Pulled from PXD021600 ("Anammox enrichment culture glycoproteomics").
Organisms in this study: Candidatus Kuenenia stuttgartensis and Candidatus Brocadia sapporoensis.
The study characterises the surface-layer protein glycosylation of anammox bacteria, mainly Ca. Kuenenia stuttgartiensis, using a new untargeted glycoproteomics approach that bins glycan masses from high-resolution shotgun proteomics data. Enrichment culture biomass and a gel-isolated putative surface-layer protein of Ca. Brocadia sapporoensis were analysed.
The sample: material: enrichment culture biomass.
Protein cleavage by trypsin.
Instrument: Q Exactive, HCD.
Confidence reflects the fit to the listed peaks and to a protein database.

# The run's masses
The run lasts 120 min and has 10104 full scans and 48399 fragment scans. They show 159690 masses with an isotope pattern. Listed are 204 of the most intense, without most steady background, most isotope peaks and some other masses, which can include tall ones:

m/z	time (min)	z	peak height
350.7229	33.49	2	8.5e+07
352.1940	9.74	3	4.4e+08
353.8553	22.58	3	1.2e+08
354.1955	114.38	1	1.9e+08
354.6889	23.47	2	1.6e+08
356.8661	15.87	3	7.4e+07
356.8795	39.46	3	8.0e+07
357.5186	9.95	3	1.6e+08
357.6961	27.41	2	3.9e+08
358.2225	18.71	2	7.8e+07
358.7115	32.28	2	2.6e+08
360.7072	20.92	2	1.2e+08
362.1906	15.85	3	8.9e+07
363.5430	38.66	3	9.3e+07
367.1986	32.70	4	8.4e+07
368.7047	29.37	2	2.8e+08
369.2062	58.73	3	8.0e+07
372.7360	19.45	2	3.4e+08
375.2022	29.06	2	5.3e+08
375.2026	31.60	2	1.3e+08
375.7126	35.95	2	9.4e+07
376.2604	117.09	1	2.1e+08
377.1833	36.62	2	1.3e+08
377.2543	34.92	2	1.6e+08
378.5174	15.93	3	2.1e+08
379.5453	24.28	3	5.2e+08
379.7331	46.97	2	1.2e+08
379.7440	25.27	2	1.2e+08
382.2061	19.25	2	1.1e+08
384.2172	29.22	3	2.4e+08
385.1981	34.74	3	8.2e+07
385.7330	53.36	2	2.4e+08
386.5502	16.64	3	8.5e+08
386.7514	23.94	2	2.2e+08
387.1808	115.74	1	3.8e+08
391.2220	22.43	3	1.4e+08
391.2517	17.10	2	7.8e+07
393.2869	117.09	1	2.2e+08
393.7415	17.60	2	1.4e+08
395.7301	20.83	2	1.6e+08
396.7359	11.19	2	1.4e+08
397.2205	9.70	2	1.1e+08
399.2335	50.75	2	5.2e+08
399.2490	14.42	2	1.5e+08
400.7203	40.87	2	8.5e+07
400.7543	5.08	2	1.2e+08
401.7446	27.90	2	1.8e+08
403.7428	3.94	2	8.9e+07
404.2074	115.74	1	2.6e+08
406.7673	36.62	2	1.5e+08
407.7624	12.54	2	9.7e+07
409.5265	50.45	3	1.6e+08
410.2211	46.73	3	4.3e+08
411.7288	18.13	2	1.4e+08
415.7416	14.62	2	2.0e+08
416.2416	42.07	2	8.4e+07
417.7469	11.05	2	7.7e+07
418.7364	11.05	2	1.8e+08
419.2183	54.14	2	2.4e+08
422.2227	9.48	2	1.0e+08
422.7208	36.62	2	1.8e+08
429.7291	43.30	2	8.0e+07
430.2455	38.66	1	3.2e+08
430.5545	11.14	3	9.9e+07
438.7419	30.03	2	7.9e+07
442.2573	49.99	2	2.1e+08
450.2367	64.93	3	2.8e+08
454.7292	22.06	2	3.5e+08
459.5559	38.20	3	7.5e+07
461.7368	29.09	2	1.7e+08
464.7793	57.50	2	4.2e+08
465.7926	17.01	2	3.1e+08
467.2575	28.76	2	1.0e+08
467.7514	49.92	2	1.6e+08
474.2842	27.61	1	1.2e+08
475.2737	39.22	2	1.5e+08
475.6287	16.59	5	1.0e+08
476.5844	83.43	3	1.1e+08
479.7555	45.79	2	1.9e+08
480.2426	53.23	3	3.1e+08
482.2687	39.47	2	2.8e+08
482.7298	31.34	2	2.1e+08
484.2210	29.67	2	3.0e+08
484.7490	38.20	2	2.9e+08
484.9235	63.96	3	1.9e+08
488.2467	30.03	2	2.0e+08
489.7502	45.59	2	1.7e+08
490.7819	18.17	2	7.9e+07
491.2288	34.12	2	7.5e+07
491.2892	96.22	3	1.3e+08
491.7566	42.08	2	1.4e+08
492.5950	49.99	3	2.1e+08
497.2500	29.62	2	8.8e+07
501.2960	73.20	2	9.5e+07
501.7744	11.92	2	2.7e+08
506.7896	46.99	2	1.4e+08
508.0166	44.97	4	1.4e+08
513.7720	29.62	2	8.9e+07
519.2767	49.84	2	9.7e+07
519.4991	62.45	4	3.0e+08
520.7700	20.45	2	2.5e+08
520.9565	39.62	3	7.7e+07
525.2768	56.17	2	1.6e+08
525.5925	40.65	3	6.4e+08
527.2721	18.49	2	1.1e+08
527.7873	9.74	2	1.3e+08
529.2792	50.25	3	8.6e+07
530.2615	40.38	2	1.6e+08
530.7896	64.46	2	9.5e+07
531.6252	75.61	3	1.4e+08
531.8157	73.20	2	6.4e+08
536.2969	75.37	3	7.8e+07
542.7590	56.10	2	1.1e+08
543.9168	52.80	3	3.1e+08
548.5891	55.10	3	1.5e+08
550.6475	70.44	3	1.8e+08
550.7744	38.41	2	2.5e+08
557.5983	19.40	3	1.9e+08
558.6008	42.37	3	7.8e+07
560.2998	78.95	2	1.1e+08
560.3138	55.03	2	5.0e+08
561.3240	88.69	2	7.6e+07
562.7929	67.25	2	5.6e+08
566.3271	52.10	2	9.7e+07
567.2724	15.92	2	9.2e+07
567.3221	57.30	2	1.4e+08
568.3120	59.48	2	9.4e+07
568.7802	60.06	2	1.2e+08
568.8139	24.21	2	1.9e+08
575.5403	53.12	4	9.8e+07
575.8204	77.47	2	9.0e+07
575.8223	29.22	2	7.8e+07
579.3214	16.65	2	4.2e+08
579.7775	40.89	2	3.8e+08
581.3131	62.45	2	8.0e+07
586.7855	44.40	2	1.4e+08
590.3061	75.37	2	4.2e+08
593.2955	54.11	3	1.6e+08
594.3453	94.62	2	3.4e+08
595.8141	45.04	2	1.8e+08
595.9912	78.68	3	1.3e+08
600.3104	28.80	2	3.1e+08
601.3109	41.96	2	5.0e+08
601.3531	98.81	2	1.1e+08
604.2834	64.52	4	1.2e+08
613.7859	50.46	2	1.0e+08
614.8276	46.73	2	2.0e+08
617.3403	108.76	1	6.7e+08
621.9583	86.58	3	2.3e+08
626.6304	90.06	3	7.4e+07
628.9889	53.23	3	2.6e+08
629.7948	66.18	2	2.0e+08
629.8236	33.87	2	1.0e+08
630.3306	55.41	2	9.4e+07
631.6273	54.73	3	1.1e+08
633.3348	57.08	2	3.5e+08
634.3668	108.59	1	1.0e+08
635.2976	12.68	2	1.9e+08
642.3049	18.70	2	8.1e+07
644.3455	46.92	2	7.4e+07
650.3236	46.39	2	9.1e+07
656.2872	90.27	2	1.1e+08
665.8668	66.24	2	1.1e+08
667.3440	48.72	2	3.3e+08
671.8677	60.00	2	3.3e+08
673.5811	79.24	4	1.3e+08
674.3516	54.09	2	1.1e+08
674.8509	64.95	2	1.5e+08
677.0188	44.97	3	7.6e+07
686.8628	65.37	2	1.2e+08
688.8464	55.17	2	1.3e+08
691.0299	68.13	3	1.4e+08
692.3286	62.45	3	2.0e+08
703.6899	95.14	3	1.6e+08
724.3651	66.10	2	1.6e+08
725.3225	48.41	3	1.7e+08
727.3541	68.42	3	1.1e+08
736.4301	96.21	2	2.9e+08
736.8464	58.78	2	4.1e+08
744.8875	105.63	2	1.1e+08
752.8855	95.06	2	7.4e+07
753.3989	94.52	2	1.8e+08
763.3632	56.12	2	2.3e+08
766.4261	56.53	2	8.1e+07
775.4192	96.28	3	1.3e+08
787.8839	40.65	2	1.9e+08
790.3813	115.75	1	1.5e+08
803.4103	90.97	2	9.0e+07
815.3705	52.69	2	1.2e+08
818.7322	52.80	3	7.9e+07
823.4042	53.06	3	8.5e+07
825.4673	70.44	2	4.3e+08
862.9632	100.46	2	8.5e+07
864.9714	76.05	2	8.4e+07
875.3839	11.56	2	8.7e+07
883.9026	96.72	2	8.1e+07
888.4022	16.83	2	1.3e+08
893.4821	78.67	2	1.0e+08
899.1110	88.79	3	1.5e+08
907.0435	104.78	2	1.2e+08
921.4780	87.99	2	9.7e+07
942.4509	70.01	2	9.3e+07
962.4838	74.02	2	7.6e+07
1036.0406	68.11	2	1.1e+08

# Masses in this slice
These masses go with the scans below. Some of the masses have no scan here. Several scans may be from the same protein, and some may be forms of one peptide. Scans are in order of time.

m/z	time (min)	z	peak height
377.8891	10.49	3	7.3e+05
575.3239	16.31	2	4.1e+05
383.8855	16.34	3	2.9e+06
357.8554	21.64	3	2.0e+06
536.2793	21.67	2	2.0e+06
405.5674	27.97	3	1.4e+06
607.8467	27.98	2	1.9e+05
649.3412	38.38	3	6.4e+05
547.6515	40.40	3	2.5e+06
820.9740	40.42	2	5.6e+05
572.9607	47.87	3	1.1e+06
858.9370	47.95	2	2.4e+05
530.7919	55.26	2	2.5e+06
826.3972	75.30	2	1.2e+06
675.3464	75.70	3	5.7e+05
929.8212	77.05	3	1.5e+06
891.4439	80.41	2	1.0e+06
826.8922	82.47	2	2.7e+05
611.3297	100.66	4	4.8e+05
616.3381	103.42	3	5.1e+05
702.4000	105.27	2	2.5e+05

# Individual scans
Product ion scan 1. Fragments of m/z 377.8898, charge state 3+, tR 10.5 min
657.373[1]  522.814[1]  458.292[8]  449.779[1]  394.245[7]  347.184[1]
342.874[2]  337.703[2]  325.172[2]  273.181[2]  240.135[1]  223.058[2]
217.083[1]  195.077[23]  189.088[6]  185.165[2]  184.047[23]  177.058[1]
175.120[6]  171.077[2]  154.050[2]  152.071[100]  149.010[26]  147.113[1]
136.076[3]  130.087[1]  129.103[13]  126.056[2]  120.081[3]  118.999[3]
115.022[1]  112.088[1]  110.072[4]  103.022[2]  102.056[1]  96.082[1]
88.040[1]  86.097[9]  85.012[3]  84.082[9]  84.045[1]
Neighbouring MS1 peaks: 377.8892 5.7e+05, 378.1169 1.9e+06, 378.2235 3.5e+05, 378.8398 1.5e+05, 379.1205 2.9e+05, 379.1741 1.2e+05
Annotated peaks: 84.05 imm E-H2O | 84.08 imm K-NH3 | 86.10 imm L/I | 102.06 imm E | 112.09 imm R-NH3 | 175.12 y1 | 189.09 a2 | 217.08 b2 | 273.18 y4++ | 337.70 y5++ | 394.25 y6++ | 449.78 y7-NH3++ | 458.29 y7++ | 522.81 y8++ | 657.37 y5-NH3
Suggested sequence: SEKIETLRR (high, 99%)
Source protein: Zinc ribbon domain protein (KsCSTR_46720, Q1PW64, Kuenenia stuttgartiensis)

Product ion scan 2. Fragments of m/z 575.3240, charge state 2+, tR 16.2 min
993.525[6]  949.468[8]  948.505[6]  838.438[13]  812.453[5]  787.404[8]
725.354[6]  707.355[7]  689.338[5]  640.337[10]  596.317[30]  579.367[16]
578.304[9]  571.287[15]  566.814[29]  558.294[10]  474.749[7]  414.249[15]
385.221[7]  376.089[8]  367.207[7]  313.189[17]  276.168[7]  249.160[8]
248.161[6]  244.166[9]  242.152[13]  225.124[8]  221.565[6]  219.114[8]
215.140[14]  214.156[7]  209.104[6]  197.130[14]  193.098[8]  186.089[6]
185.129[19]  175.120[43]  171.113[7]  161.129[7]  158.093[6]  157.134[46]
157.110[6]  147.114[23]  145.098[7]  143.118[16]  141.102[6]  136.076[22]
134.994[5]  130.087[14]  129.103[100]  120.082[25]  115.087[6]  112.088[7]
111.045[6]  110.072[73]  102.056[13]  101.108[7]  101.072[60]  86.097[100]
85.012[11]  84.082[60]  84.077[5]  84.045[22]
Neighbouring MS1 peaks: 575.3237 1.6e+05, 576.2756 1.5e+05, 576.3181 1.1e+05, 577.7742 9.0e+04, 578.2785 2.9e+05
Annotated peaks: 84.05 imm E-H2O | 84.08 imm K-NH3 | 86.10 imm L/I | 101.11 imm K | 102.06 imm E | 112.09 imm R-NH3 | 136.08 imm Y | 157.11 y1-H2O | 158.09 y1-NH3 | 175.12 y1 | 367.21 y6-H2O++ | 566.81 parent-NH3++ | 571.29 b5 | 579.37 y4 | 812.45 b7 | 993.53 y8
Suggested sequence: RLEGDKLYR (fairly high, 95%)
Source protein: Zinc ribbon domain protein (KsCSTR_46720, Q1PW64, Kuenenia stuttgartiensis)

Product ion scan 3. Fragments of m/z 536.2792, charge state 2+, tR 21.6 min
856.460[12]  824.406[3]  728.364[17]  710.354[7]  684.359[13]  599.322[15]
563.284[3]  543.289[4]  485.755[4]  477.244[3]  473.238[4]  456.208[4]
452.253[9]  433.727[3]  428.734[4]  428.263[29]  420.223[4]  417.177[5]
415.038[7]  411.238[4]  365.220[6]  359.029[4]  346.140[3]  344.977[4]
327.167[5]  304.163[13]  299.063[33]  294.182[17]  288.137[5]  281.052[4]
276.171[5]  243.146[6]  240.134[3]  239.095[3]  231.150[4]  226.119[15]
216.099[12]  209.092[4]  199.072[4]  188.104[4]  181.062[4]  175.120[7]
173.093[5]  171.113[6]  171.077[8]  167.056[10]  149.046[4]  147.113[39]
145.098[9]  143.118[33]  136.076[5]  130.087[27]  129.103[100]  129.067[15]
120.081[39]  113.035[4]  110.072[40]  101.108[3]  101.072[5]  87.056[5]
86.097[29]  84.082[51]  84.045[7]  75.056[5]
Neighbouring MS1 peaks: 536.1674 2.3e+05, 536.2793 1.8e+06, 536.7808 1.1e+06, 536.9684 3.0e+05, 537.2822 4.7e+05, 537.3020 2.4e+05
Annotated peaks: 84.05 imm E-H2O | 84.08 imm K-NH3 | 87.06 imm N | 101.11 imm K | 120.08 imm F | 129.10 y1-H2O | 130.09 y1-NH3 | 147.11 y1 | 188.10 a2 | 199.07 b2-NH3 | 216.10 b2 | 276.17 y2-H2O | 294.18 y2 | 327.17 b3-NH3 | 365.22 y3 | 420.22 y7-NH3++ | 428.73 y7++ | 452.25 y4 | 456.21 b4-NH3 | 473.24 b4 | 477.24 y8-NH3++ | 485.76 y8++ | 599.32 y5 | 710.35 y6-H2O | 728.36 y6 | 856.46 y7
Suggested sequence: TNKEFSAFK (high, 99%)
Source protein: Zinc ribbon domain protein (KsCSTR_46720, Q1PW64, Kuenenia stuttgartiensis)

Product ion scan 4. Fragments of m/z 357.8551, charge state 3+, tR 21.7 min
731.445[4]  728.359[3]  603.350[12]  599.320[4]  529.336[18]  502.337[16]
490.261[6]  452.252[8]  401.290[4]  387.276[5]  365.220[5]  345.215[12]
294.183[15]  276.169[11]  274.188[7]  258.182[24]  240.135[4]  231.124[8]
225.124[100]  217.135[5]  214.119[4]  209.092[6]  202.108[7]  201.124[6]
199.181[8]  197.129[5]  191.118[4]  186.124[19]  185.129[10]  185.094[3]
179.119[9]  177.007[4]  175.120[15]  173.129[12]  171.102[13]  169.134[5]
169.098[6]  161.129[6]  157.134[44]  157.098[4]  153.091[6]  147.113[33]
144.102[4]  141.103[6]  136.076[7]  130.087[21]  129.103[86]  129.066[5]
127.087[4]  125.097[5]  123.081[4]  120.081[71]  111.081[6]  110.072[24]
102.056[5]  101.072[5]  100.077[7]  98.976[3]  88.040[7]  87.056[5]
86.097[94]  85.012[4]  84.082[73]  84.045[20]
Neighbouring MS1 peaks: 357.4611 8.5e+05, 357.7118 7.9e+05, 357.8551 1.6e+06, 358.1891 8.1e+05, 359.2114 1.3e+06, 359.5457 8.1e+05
The same neutral mass as scan 3, at another charge and at about the same time. Recurring here: scan 3's y1, y2, y3, y4, y5 and y6.
Annotated peaks: 84.05 imm E-H2O | 84.08 imm K-NH3 | 87.06 imm N | 102.06 imm E | 120.08 imm F | 129.10 y1-H2O | 130.09 y1-NH3 | 147.11 y1 | 276.17 y2-H2O | 294.18 y2 | 365.22 y3 | 452.25 y4 | 599.32 y5 | 728.36 y6
Suggested sequence: TNKEFSAFK (high, 99%)
Source protein: Zinc ribbon domain protein (KsCSTR_46720, Q1PW64, Kuenenia stuttgartiensis)

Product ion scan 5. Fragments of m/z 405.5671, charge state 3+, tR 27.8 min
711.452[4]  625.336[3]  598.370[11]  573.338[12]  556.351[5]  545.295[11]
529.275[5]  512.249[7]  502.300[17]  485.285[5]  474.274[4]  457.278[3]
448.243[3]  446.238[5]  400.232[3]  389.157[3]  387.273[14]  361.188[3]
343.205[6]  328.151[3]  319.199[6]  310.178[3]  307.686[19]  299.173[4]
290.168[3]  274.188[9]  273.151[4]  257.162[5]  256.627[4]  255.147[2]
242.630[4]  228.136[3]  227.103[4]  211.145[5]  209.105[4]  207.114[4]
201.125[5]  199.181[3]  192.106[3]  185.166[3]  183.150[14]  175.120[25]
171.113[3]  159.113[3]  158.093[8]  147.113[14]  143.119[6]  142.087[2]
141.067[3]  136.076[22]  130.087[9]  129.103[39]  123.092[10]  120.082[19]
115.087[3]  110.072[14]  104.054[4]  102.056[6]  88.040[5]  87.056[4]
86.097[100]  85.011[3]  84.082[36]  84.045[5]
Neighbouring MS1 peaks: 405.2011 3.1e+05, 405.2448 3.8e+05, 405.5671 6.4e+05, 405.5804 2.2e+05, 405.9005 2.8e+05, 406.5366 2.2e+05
Annotated peaks: 84.05 imm E-H2O | 84.08 imm K-NH3 | 86.10 imm L/I | 88.04 imm D | 102.06 imm E | 158.09 y1-NH3 | 175.12 y1 | 192.11 b3-NH3++ | 256.63 b4-NH3++ | 257.16 y2-NH3 | 274.19 y2 | 387.27 y3 | 400.23 b3 | 502.30 y4 | 512.25 b4-NH3 | 529.28 b4 | 573.34 y5 | 625.34 b5-NH3
Suggested sequence: KRDELADIVR (high, 99%)
Source protein: Zinc ribbon domain protein (KsCSTR_46720, Q1PW64, Kuenenia stuttgartiensis)
Likely co-fragmented peptide: TKGGIVLPETAK/3 at m/z 405.24, with 147.11 y1 | 319.20 y3 | 448.24 y4 | 457.28 b5 | 545.30 y5 | 556.35 b6

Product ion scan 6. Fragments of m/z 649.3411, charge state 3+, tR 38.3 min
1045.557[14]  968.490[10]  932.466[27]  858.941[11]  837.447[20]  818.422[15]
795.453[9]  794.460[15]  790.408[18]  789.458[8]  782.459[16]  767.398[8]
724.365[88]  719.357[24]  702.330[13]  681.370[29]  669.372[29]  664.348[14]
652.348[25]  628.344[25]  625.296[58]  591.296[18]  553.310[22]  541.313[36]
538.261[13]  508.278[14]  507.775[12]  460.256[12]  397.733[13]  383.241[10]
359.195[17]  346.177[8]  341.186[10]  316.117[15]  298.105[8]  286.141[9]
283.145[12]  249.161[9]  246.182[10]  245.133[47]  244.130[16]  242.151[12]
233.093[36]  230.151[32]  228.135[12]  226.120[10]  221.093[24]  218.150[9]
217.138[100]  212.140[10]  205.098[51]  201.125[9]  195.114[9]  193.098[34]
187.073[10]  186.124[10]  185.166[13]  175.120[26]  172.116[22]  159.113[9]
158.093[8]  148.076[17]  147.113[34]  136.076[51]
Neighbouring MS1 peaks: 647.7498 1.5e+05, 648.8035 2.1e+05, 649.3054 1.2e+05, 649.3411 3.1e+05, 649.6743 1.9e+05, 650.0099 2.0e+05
Annotated peaks: 147.11 y1 | 201.13 y2-NH3 | 212.14 b2-H2O | 218.15 y2 | 230.15 b2 | 298.11 int. EGE-H2O | 316.12 int. EGE | 341.19 b3-H2O | 359.20 b3 | 460.26 y4 | 507.78 b9++ | 508.28 b9++ 13C | 591.30 y5 | 669.37 b12-H2O++ | 702.33 y6-NH3 | 719.36 y6 | 818.42 y7 | 858.94 y15++ | 932.47 y8 | 1045.56 y9
Suggested sequence: TKEGEIDKLNVQMNQAK (high, 99%)
Source protein: Zinc ribbon domain protein (KsCSTR_46720, Q1PW64, Kuenenia stuttgartiensis)

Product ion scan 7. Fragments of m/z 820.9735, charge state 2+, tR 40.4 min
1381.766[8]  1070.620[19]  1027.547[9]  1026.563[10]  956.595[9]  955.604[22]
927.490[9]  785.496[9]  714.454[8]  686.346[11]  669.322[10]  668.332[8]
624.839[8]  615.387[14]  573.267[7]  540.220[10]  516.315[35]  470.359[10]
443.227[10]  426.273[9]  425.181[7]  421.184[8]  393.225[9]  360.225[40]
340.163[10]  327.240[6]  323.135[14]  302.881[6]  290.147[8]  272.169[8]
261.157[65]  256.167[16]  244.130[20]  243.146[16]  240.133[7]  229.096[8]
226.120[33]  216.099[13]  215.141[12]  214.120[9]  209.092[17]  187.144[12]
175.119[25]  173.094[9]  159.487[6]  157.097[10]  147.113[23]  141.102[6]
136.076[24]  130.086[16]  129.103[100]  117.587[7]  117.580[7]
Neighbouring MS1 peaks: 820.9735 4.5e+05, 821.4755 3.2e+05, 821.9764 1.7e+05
Annotated peaks: 129.10 y1-H2O | 130.09 y1-NH3 | 147.11 y1 | 157.10 int. VG | 187.14 a2 | 214.12 int. VN | 215.14 b2 | 216.10 int. TN | 229.10 int. NN | 243.15 y2-H2O | 244.13 y2-NH3 | 256.17 int. VVG | 261.16 y2 | 360.23 y3 | 443.23 b4 | 516.32 y5 | 615.39 y6 | 668.33 b6-H2O | 669.32 b6-NH3 | 686.35 b6 | 714.45 y7 | 785.50 y8 | 927.49 b9 | 955.60 y10 | 1026.56 b10 | 1070.62 y11
Suggested sequence: LTNNKDGIAVVGVVNK (high, 99%)
Source protein: Zinc ribbon domain protein (KsCSTR_46720, Q1PW64, Kuenenia stuttgartiensis)

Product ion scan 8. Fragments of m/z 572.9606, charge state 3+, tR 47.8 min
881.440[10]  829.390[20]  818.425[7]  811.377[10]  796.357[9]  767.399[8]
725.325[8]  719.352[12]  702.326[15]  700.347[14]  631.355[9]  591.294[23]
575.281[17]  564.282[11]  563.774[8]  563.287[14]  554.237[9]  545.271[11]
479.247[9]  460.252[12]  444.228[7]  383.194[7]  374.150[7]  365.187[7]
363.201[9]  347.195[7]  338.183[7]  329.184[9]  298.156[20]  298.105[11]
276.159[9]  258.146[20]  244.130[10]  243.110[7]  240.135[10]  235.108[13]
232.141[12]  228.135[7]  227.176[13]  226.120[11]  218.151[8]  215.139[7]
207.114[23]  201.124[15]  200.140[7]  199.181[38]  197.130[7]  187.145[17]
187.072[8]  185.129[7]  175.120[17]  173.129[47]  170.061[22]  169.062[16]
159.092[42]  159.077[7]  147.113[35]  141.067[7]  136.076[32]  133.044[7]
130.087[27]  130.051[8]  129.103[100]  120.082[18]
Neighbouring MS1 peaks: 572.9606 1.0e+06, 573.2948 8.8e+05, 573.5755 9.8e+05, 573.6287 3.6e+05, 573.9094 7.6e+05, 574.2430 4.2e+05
Relative to scan 6, the neutral mass is about 229.14 Da lighter. The peaks in common include scan 6's y1, y2, y4, y5, y6 and y7.
Annotated peaks: 129.10 y1-H2O | 130.09 y1-NH3 | 147.11 y1 | 159.08 a2 | 169.06 b2-H2O | 187.07 b2 | 200.14 y2-H2O | 201.12 y2-NH3 | 218.15 y2 | 298.11 b3-H2O | 329.18 y3-NH3 | 374.15 int. QMN | 460.25 y4 | 591.29 y5 | 702.33 y6-NH3 | 719.35 y6 | 767.40 b7-H2O | 818.43 y7 | 881.44 b8-H2O
Suggested sequence: EGEIDKLNVQMNQAK (high, 99%)
Source protein: Zinc ribbon domain protein (KsCSTR_46720, Q1PW64, Kuenenia stuttgartiensis)

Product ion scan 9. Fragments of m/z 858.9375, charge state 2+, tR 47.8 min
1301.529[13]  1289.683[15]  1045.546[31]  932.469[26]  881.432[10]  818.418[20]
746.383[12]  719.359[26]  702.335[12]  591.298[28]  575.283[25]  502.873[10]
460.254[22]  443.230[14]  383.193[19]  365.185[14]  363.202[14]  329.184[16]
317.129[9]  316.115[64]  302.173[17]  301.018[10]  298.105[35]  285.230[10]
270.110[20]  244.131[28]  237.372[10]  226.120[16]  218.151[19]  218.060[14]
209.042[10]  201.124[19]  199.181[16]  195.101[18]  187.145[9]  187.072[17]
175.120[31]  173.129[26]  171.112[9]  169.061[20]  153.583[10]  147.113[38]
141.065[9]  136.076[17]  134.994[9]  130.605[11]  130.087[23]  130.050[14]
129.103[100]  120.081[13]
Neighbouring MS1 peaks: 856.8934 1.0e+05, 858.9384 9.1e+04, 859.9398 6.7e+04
The same neutral mass as scan 8, in a different charge state and at about the same time. The peaks in common include scan 8's b2, y1, y2, y4, y5, y6 and y7.
Annotated peaks: 129.10 y1-H2O | 130.09 y1-NH3 | 147.11 y1 | 169.06 b2-H2O | 187.07 b2 | 201.12 y2-NH3 | 218.15 y2 | 244.13 int. DK | 298.11 b3-H2O | 316.12 b3 | 329.18 y3-NH3 | 443.23 y4-NH3 | 460.25 y4 | 591.30 y5 | 702.34 y6-NH3 | 719.36 y6 | 818.42 y7 | 881.43 b8-H2O | 932.47 y8 | 1045.55 y9
Suggested sequence: EGEIDKLNVQMNQAK (high, 99%)
Source protein: Zinc ribbon domain protein (KsCSTR_46720, Q1PW64, Kuenenia stuttgartiensis)

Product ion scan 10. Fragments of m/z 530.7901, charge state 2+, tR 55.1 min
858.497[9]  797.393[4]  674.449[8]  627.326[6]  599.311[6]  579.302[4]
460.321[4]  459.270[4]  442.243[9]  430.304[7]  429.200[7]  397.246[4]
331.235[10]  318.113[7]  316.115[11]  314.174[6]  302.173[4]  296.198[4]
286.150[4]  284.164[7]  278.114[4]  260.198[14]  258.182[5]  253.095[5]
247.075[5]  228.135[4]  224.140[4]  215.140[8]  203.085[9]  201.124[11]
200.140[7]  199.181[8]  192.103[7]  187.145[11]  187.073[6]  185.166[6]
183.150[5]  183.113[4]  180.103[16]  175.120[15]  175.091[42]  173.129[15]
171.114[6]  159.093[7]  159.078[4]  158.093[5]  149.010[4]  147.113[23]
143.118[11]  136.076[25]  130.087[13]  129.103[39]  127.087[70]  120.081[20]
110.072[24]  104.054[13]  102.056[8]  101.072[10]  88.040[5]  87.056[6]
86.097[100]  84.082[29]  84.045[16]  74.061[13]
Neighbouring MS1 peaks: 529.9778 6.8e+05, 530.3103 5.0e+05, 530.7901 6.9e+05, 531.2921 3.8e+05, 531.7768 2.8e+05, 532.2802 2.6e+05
Annotated peaks: 84.05 imm E-H2O | 84.08 imm K-NH3 | 86.10 imm L/I | 88.04 imm D | 102.06 imm E | 104.05 imm M | 129.10 y1-H2O | 130.09 y1-NH3 | 147.11 y1 | 175.09 a2 | 203.09 b2 | 260.20 y2 | 314.17 int. AEI | 316.12 int. DAE | 318.11 b3 | 331.24 y3 | 429.20 int. DAEI | 430.30 y4 | 858.50 y8
Suggested sequence: AMDAEIVALK (high, 99%)
Source protein: Zinc ribbon domain protein (KsCSTR_46720, Q1PW64, Kuenenia stuttgartiensis)

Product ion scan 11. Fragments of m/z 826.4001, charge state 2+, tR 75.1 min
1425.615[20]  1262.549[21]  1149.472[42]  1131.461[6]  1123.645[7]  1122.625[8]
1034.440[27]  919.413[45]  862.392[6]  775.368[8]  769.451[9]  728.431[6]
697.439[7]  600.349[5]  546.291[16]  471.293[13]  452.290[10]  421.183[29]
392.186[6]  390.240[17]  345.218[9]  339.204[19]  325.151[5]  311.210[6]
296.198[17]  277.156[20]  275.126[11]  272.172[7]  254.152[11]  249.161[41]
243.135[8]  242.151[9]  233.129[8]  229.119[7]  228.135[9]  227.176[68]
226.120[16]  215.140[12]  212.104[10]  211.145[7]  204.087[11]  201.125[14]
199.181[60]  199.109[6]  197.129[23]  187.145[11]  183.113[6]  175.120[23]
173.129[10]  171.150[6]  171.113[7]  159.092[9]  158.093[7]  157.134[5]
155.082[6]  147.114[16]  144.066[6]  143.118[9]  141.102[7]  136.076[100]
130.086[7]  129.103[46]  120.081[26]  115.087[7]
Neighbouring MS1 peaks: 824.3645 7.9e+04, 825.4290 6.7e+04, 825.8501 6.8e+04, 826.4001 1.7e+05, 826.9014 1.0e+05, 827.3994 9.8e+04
Annotated peaks: 136.08 imm Y | 199.18 a2 | 201.13 int. LD-CO | 227.18 b2 | 229.12 int. LD | 243.14 y2-H2O | 249.16 int. LY-CO | 277.16 int. LY | 390.24 b3 | 546.29 y4 | 775.37 y6 | 862.39 y7 | 919.41 y8 | 1034.44 y9 | 1131.46 y10-H2O | 1149.47 y10 | 1262.55 y11 | 1425.62 y12
Suggested sequence: ILYLDDGSNDREEL (high, 99%)
Source protein: Zinc ribbon domain protein (KsCSTR_46720, Q1PW64, Kuenenia stuttgartiensis)

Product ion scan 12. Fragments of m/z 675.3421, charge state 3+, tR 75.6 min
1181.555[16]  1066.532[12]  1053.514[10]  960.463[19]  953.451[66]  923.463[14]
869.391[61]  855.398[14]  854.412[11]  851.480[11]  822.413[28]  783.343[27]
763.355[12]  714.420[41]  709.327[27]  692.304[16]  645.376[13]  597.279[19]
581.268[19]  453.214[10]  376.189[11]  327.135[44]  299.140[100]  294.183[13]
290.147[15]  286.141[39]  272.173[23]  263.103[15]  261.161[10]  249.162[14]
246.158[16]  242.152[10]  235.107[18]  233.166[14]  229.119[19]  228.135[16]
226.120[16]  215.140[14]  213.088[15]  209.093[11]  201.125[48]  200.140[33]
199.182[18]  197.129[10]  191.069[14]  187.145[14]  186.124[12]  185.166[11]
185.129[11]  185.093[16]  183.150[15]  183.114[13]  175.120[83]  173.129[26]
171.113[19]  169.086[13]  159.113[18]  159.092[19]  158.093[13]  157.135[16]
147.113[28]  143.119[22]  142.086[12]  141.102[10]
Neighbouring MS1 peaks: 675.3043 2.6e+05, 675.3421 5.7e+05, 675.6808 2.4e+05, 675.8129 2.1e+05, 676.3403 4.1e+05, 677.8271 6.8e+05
Annotated peaks: 158.09 y1-NH3 | 175.12 y1 | 226.12 b2-NH3 | 290.15 y2 | 453.21 y3 | 581.27 y4 | 645.38 b6 | 692.30 y5-NH3 | 709.33 y5 | 822.41 y6 | 923.46 y7
Suggested sequence: NKFAALLDNNTLQQYDR (fairly high, 90%)
Source protein: Zinc ribbon domain protein (KsCSTR_46720, Q1PW64, Kuenenia stuttgartiensis)

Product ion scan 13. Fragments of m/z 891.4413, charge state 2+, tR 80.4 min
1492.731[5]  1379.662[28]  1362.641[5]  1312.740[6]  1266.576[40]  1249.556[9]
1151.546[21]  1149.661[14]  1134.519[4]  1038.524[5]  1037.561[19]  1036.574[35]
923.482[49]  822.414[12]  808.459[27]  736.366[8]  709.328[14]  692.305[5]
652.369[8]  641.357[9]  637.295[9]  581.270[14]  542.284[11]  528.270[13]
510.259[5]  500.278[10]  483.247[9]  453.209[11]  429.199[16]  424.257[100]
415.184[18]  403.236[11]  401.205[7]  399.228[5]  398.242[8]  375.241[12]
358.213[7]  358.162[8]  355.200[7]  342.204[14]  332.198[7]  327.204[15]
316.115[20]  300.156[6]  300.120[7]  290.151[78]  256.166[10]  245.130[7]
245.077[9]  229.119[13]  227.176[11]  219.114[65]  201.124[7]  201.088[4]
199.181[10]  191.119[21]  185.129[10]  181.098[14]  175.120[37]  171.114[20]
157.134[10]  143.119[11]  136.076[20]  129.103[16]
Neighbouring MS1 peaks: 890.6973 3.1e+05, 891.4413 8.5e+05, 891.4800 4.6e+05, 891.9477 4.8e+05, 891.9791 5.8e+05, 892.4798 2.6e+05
Relative to scan 12, the neutral mass is about 242.14 Da lighter. The peaks in common include scan 12's y1, y3, y4, y5 and y6. Moved by the same mass: scan 12's b6 to 403.24 (b4 here).
Annotated peaks: 136.08 imm Y | 175.12 y1 | 191.12 a2 | 219.11 b2 | 256.17 int. AAL | 290.15 b3 | 342.20 int. LLD | 375.24 a4 | 403.24 b4 | 453.21 y3 | 581.27 y4 | 692.31 y5-NH3 | 709.33 y5 | 822.41 y6 | 1134.52 y9-NH3 | 1151.55 y9 | 1249.56 y10-NH3 | 1266.58 y10 | 1362.64 y11-NH3 | 1379.66 y11
Suggested sequence: FAALLDNNTLQQYDR (fairly high, 90%)
Source protein: Zinc ribbon domain protein (KsCSTR_46720, Q1PW64, Kuenenia stuttgartiensis)

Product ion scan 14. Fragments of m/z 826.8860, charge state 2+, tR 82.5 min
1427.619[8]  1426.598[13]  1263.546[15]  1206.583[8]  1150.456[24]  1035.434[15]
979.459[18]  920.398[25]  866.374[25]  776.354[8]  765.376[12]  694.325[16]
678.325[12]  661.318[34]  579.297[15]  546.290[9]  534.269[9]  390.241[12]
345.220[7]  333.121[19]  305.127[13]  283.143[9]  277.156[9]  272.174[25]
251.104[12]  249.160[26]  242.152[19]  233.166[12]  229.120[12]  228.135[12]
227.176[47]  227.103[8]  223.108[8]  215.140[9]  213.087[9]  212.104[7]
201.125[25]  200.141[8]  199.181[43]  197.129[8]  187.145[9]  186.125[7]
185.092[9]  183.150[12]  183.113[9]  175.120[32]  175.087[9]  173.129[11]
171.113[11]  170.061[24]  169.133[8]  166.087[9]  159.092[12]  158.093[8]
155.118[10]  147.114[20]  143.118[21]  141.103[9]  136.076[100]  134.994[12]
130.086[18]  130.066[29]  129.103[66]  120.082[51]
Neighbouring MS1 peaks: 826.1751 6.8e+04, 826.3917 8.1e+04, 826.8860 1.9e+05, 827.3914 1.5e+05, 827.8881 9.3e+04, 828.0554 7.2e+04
Against scan 11, the neutral mass is about 0.97 Da heavier. Shared peaks include that scan's b2, b3 and y4. Shifted by that mass: scan 11's y6 to 776.35, y8 to 920.40, y9 to 1035.43, y10 to 1150.46, y11 to 1263.55.
Annotated peaks: 136.08 imm Y | 199.18 a2 | 227.18 b2 | 390.24 b3 | 546.29 y4 | 661.32 y5 | 776.35 y6 | 920.40 y8 | 1035.43 y9 | 1150.46 y10 | 1263.55 y11 | 1426.60 y12
Suggested sequence: ILYLDDGSN[+0.9840]DREEL (high, 98%)
Source protein: Zinc ribbon domain protein (KsCSTR_46720, Q1PW64, Kuenenia stuttgartiensis)

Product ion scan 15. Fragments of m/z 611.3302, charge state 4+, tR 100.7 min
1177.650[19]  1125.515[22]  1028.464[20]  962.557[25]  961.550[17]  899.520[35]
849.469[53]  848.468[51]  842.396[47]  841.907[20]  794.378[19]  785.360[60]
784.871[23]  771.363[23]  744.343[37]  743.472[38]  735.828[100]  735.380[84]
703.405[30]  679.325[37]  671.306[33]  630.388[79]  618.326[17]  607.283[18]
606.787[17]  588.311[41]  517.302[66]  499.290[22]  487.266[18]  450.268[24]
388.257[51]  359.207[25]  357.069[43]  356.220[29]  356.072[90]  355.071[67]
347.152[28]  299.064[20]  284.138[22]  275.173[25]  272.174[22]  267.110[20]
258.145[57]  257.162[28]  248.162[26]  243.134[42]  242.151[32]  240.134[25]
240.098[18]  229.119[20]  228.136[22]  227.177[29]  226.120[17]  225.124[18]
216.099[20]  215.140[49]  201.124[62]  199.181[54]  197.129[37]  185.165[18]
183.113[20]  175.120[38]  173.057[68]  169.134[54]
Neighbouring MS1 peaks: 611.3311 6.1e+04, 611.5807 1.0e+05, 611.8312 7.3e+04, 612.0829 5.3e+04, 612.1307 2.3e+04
Annotated peaks: 216.10 b2 | 257.16 y2-H2O | 258.15 y2-NH3 | 275.17 y2 | 356.22 int. LIE | 388.26 y3 | 499.29 y4-H2O | 517.30 y4 | 606.79 b10-NH3++ | 607.28 b10-NH3++ 13C | 630.39 y5 | 671.31 b11-NH3++ | 735.83 b12-NH3++ | 743.47 y6 | 744.34 b12++ | 784.87 b13-H2O++ | 785.36 b13-NH3++ | 841.91 b14-NH3++
Suggested sequence: QSTFEKEIEHEEVLLIELQK (fairly high, 90%)
Source protein: Zinc ribbon domain protein (KsCSTR_46720, Q1PW64, Kuenenia stuttgartiensis)

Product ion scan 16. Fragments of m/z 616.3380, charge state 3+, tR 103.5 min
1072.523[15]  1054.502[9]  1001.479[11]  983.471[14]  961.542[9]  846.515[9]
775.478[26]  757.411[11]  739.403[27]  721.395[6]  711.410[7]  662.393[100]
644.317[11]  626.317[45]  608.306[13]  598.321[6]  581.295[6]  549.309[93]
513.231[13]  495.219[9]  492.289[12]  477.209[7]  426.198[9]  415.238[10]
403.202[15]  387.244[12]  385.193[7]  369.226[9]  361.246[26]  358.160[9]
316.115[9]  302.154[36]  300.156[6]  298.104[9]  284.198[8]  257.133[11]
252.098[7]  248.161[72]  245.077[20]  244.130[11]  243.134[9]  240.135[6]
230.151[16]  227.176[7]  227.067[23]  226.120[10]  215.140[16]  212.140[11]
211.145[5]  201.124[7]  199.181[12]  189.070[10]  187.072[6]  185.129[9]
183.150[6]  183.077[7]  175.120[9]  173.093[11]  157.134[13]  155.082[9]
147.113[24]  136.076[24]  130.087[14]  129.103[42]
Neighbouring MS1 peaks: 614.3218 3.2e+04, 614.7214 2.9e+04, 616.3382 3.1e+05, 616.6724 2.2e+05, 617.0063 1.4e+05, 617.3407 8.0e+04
Annotated peaks: 129.10 y1-H2O | 130.09 y1-NH3 | 147.11 y1 | 157.13 int. AI-CO | 173.09 a2 | 183.08 b2-H2O | 185.13 int. AI | 187.07 int. AD | 189.07 int. GM | 199.18 int. LI-CO | 201.12 int. SL | 215.14 int. IT | 227.07 int. ED-H2O | 227.18 int. LI | 230.15 y2-H2O | 243.13 int. IE | 244.13 int. DK | 245.08 int. ED | 248.16 y2 | 284.20 int. ILG | 298.10 b3-H2O | 300.16 int. DAI | 302.15 int. LGM | 316.12 b3 | 358.16 int. IED | 361.25 y3 | 403.20 int. GMIT | 415.24 int. ILGM | 426.20 b4-H2O | 492.29 y4 | 513.23 b5-H2O | 549.31 y5 | 626.32 b6-H2O | 662.39 y6 | 739.40 b7-H2O | 757.41 b7 | 775.48 y7 | 846.52 y8 | 961.54 y9 | 983.47 b9-H2O | 1001.48 b9 | 1054.50 b10-H2O | 1072.52 b10
Suggested sequence: EADKSLIEDAILGMITK (high, 98%)
Source protein: Zinc ribbon domain protein (KsCSTR_46720, Q1PW64, Kuenenia stuttgartiensis)

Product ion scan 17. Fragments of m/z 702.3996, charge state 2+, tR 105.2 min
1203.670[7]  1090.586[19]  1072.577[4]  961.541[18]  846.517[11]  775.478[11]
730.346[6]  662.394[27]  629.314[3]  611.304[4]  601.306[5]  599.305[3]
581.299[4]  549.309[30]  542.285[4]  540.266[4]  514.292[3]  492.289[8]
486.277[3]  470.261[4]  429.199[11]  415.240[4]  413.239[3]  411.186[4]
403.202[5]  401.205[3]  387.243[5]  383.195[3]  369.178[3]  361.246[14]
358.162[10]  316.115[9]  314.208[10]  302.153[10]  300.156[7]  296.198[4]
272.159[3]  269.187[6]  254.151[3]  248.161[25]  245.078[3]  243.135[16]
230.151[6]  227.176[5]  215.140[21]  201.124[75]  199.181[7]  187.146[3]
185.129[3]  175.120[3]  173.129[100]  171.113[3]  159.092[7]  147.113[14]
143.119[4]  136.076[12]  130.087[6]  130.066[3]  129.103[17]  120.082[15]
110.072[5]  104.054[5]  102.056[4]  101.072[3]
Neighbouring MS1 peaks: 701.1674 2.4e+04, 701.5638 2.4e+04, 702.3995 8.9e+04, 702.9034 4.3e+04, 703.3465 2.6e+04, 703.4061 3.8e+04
Relative to scan 16, the neutral mass is about 443.21 Da lighter. Recurring here: that scan's y2, y3, y4, y5, y6, y7, y8 and y9. Shifted by that mass: that scan's b7 to 314.21 (b3 here), b10 to 629.31 (b6 here).
Annotated peaks: 102.06 imm E | 104.05 imm M | 129.10 y1-H2O | 130.09 y1-NH3 | 143.12 int. LG-CO | 147.11 y1 | 171.11 int. LG | 173.13 a2 | 185.13 int. AI | 187.15 int. IT-CO | 199.18 int. LI-CO | 201.12 b2 | 215.14 int. IT | 227.18 int. LI | 230.15 y2-H2O | 243.14 int. IE | 245.08 int. ED | 248.16 y2 | 296.20 b3-H2O | 300.16 int. DAI | 302.15 int. LGM | 314.21 b3 | 316.12 int. EDA | 358.16 int. IED | 361.25 y3 | 403.20 int. GMIT | 413.24 int. DAIL | 415.24 int. ILGM | 429.20 int. IEDA | 492.29 y4 | 540.27 b5-H2O | 549.31 y5 | 611.30 b6-H2O | 629.31 b6 | 662.39 y6 | 775.48 y7 | 846.52 y8 | 961.54 y9 | 1072.58 y10-H2O | 1090.59 y10 | 1203.67 y11
Suggested sequence: SLIEDAILGMITK (high, 99%)
Source protein: Zinc ribbon domain protein (KsCSTR_46720, Q1PW64, Kuenenia stuttgartiensis)

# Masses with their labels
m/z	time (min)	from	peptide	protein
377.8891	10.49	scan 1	SEKIETLRR	Zinc ribbon domain protein (Q1PW64)
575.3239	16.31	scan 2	RLEGDKLYR	Zinc ribbon domain protein (Q1PW64)
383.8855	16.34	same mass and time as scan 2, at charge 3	RLEGDKLYR	Zinc ribbon domain protein (Q1PW64)
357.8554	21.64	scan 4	TNKEFSAFK	Zinc ribbon domain protein (Q1PW64)
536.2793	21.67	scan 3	TNKEFSAFK	Zinc ribbon domain protein (Q1PW64)
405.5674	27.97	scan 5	KRDELADIVR	Zinc ribbon domain protein (Q1PW64)
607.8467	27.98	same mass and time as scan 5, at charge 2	KRDELADIVR	Zinc ribbon domain protein (Q1PW64)
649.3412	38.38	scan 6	TKEGEIDKLNVQMNQAK	Zinc ribbon domain protein (Q1PW64)
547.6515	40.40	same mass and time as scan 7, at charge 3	LTNNKDGIAVVGVVNK	Zinc ribbon domain protein (Q1PW64)
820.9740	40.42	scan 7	LTNNKDGIAVVGVVNK	Zinc ribbon domain protein (Q1PW64)
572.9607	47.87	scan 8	EGEIDKLNVQMNQAK	Zinc ribbon domain protein (Q1PW64)
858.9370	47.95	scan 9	EGEIDKLNVQMNQAK	Zinc ribbon domain protein (Q1PW64)
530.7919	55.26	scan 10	AMDAEIVALK	Zinc ribbon domain protein (Q1PW64)
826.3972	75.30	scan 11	ILYLDDGSNDREEL	Zinc ribbon domain protein (Q1PW64)
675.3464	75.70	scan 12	NKFAALLDNNTLQQYDR	Zinc ribbon domain protein (Q1PW64)
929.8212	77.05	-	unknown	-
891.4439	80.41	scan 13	FAALLDNNTLQQYDR	Zinc ribbon domain protein (Q1PW64)
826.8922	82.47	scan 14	ILYLDDGSN[+0.9840]DREEL	Zinc ribbon domain protein (Q1PW64)
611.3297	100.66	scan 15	QSTFEKEIEHEEVLLIELQK	Zinc ribbon domain protein (Q1PW64)
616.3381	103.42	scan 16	EADKSLIEDAILGMITK	Zinc ribbon domain protein (Q1PW64)
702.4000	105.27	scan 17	SLIEDAILGMITK	Zinc ribbon domain protein (Q1PW64)

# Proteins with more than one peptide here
- Scans 1, 2, 3, 4, 5, 6, 7, 8, 9, 10, 11, 12, 13, 14, 15, 16 and 17: 14 peptides of Zinc ribbon domain protein (KsCSTR_46720, Q1PW64, Kuenenia stuttgartiensis). These scans cover residues 2-10, 20-28, 42-51, 69-94, 101-117, 125-144, 152-161, 165-197 and 229-242 of its 242 residues.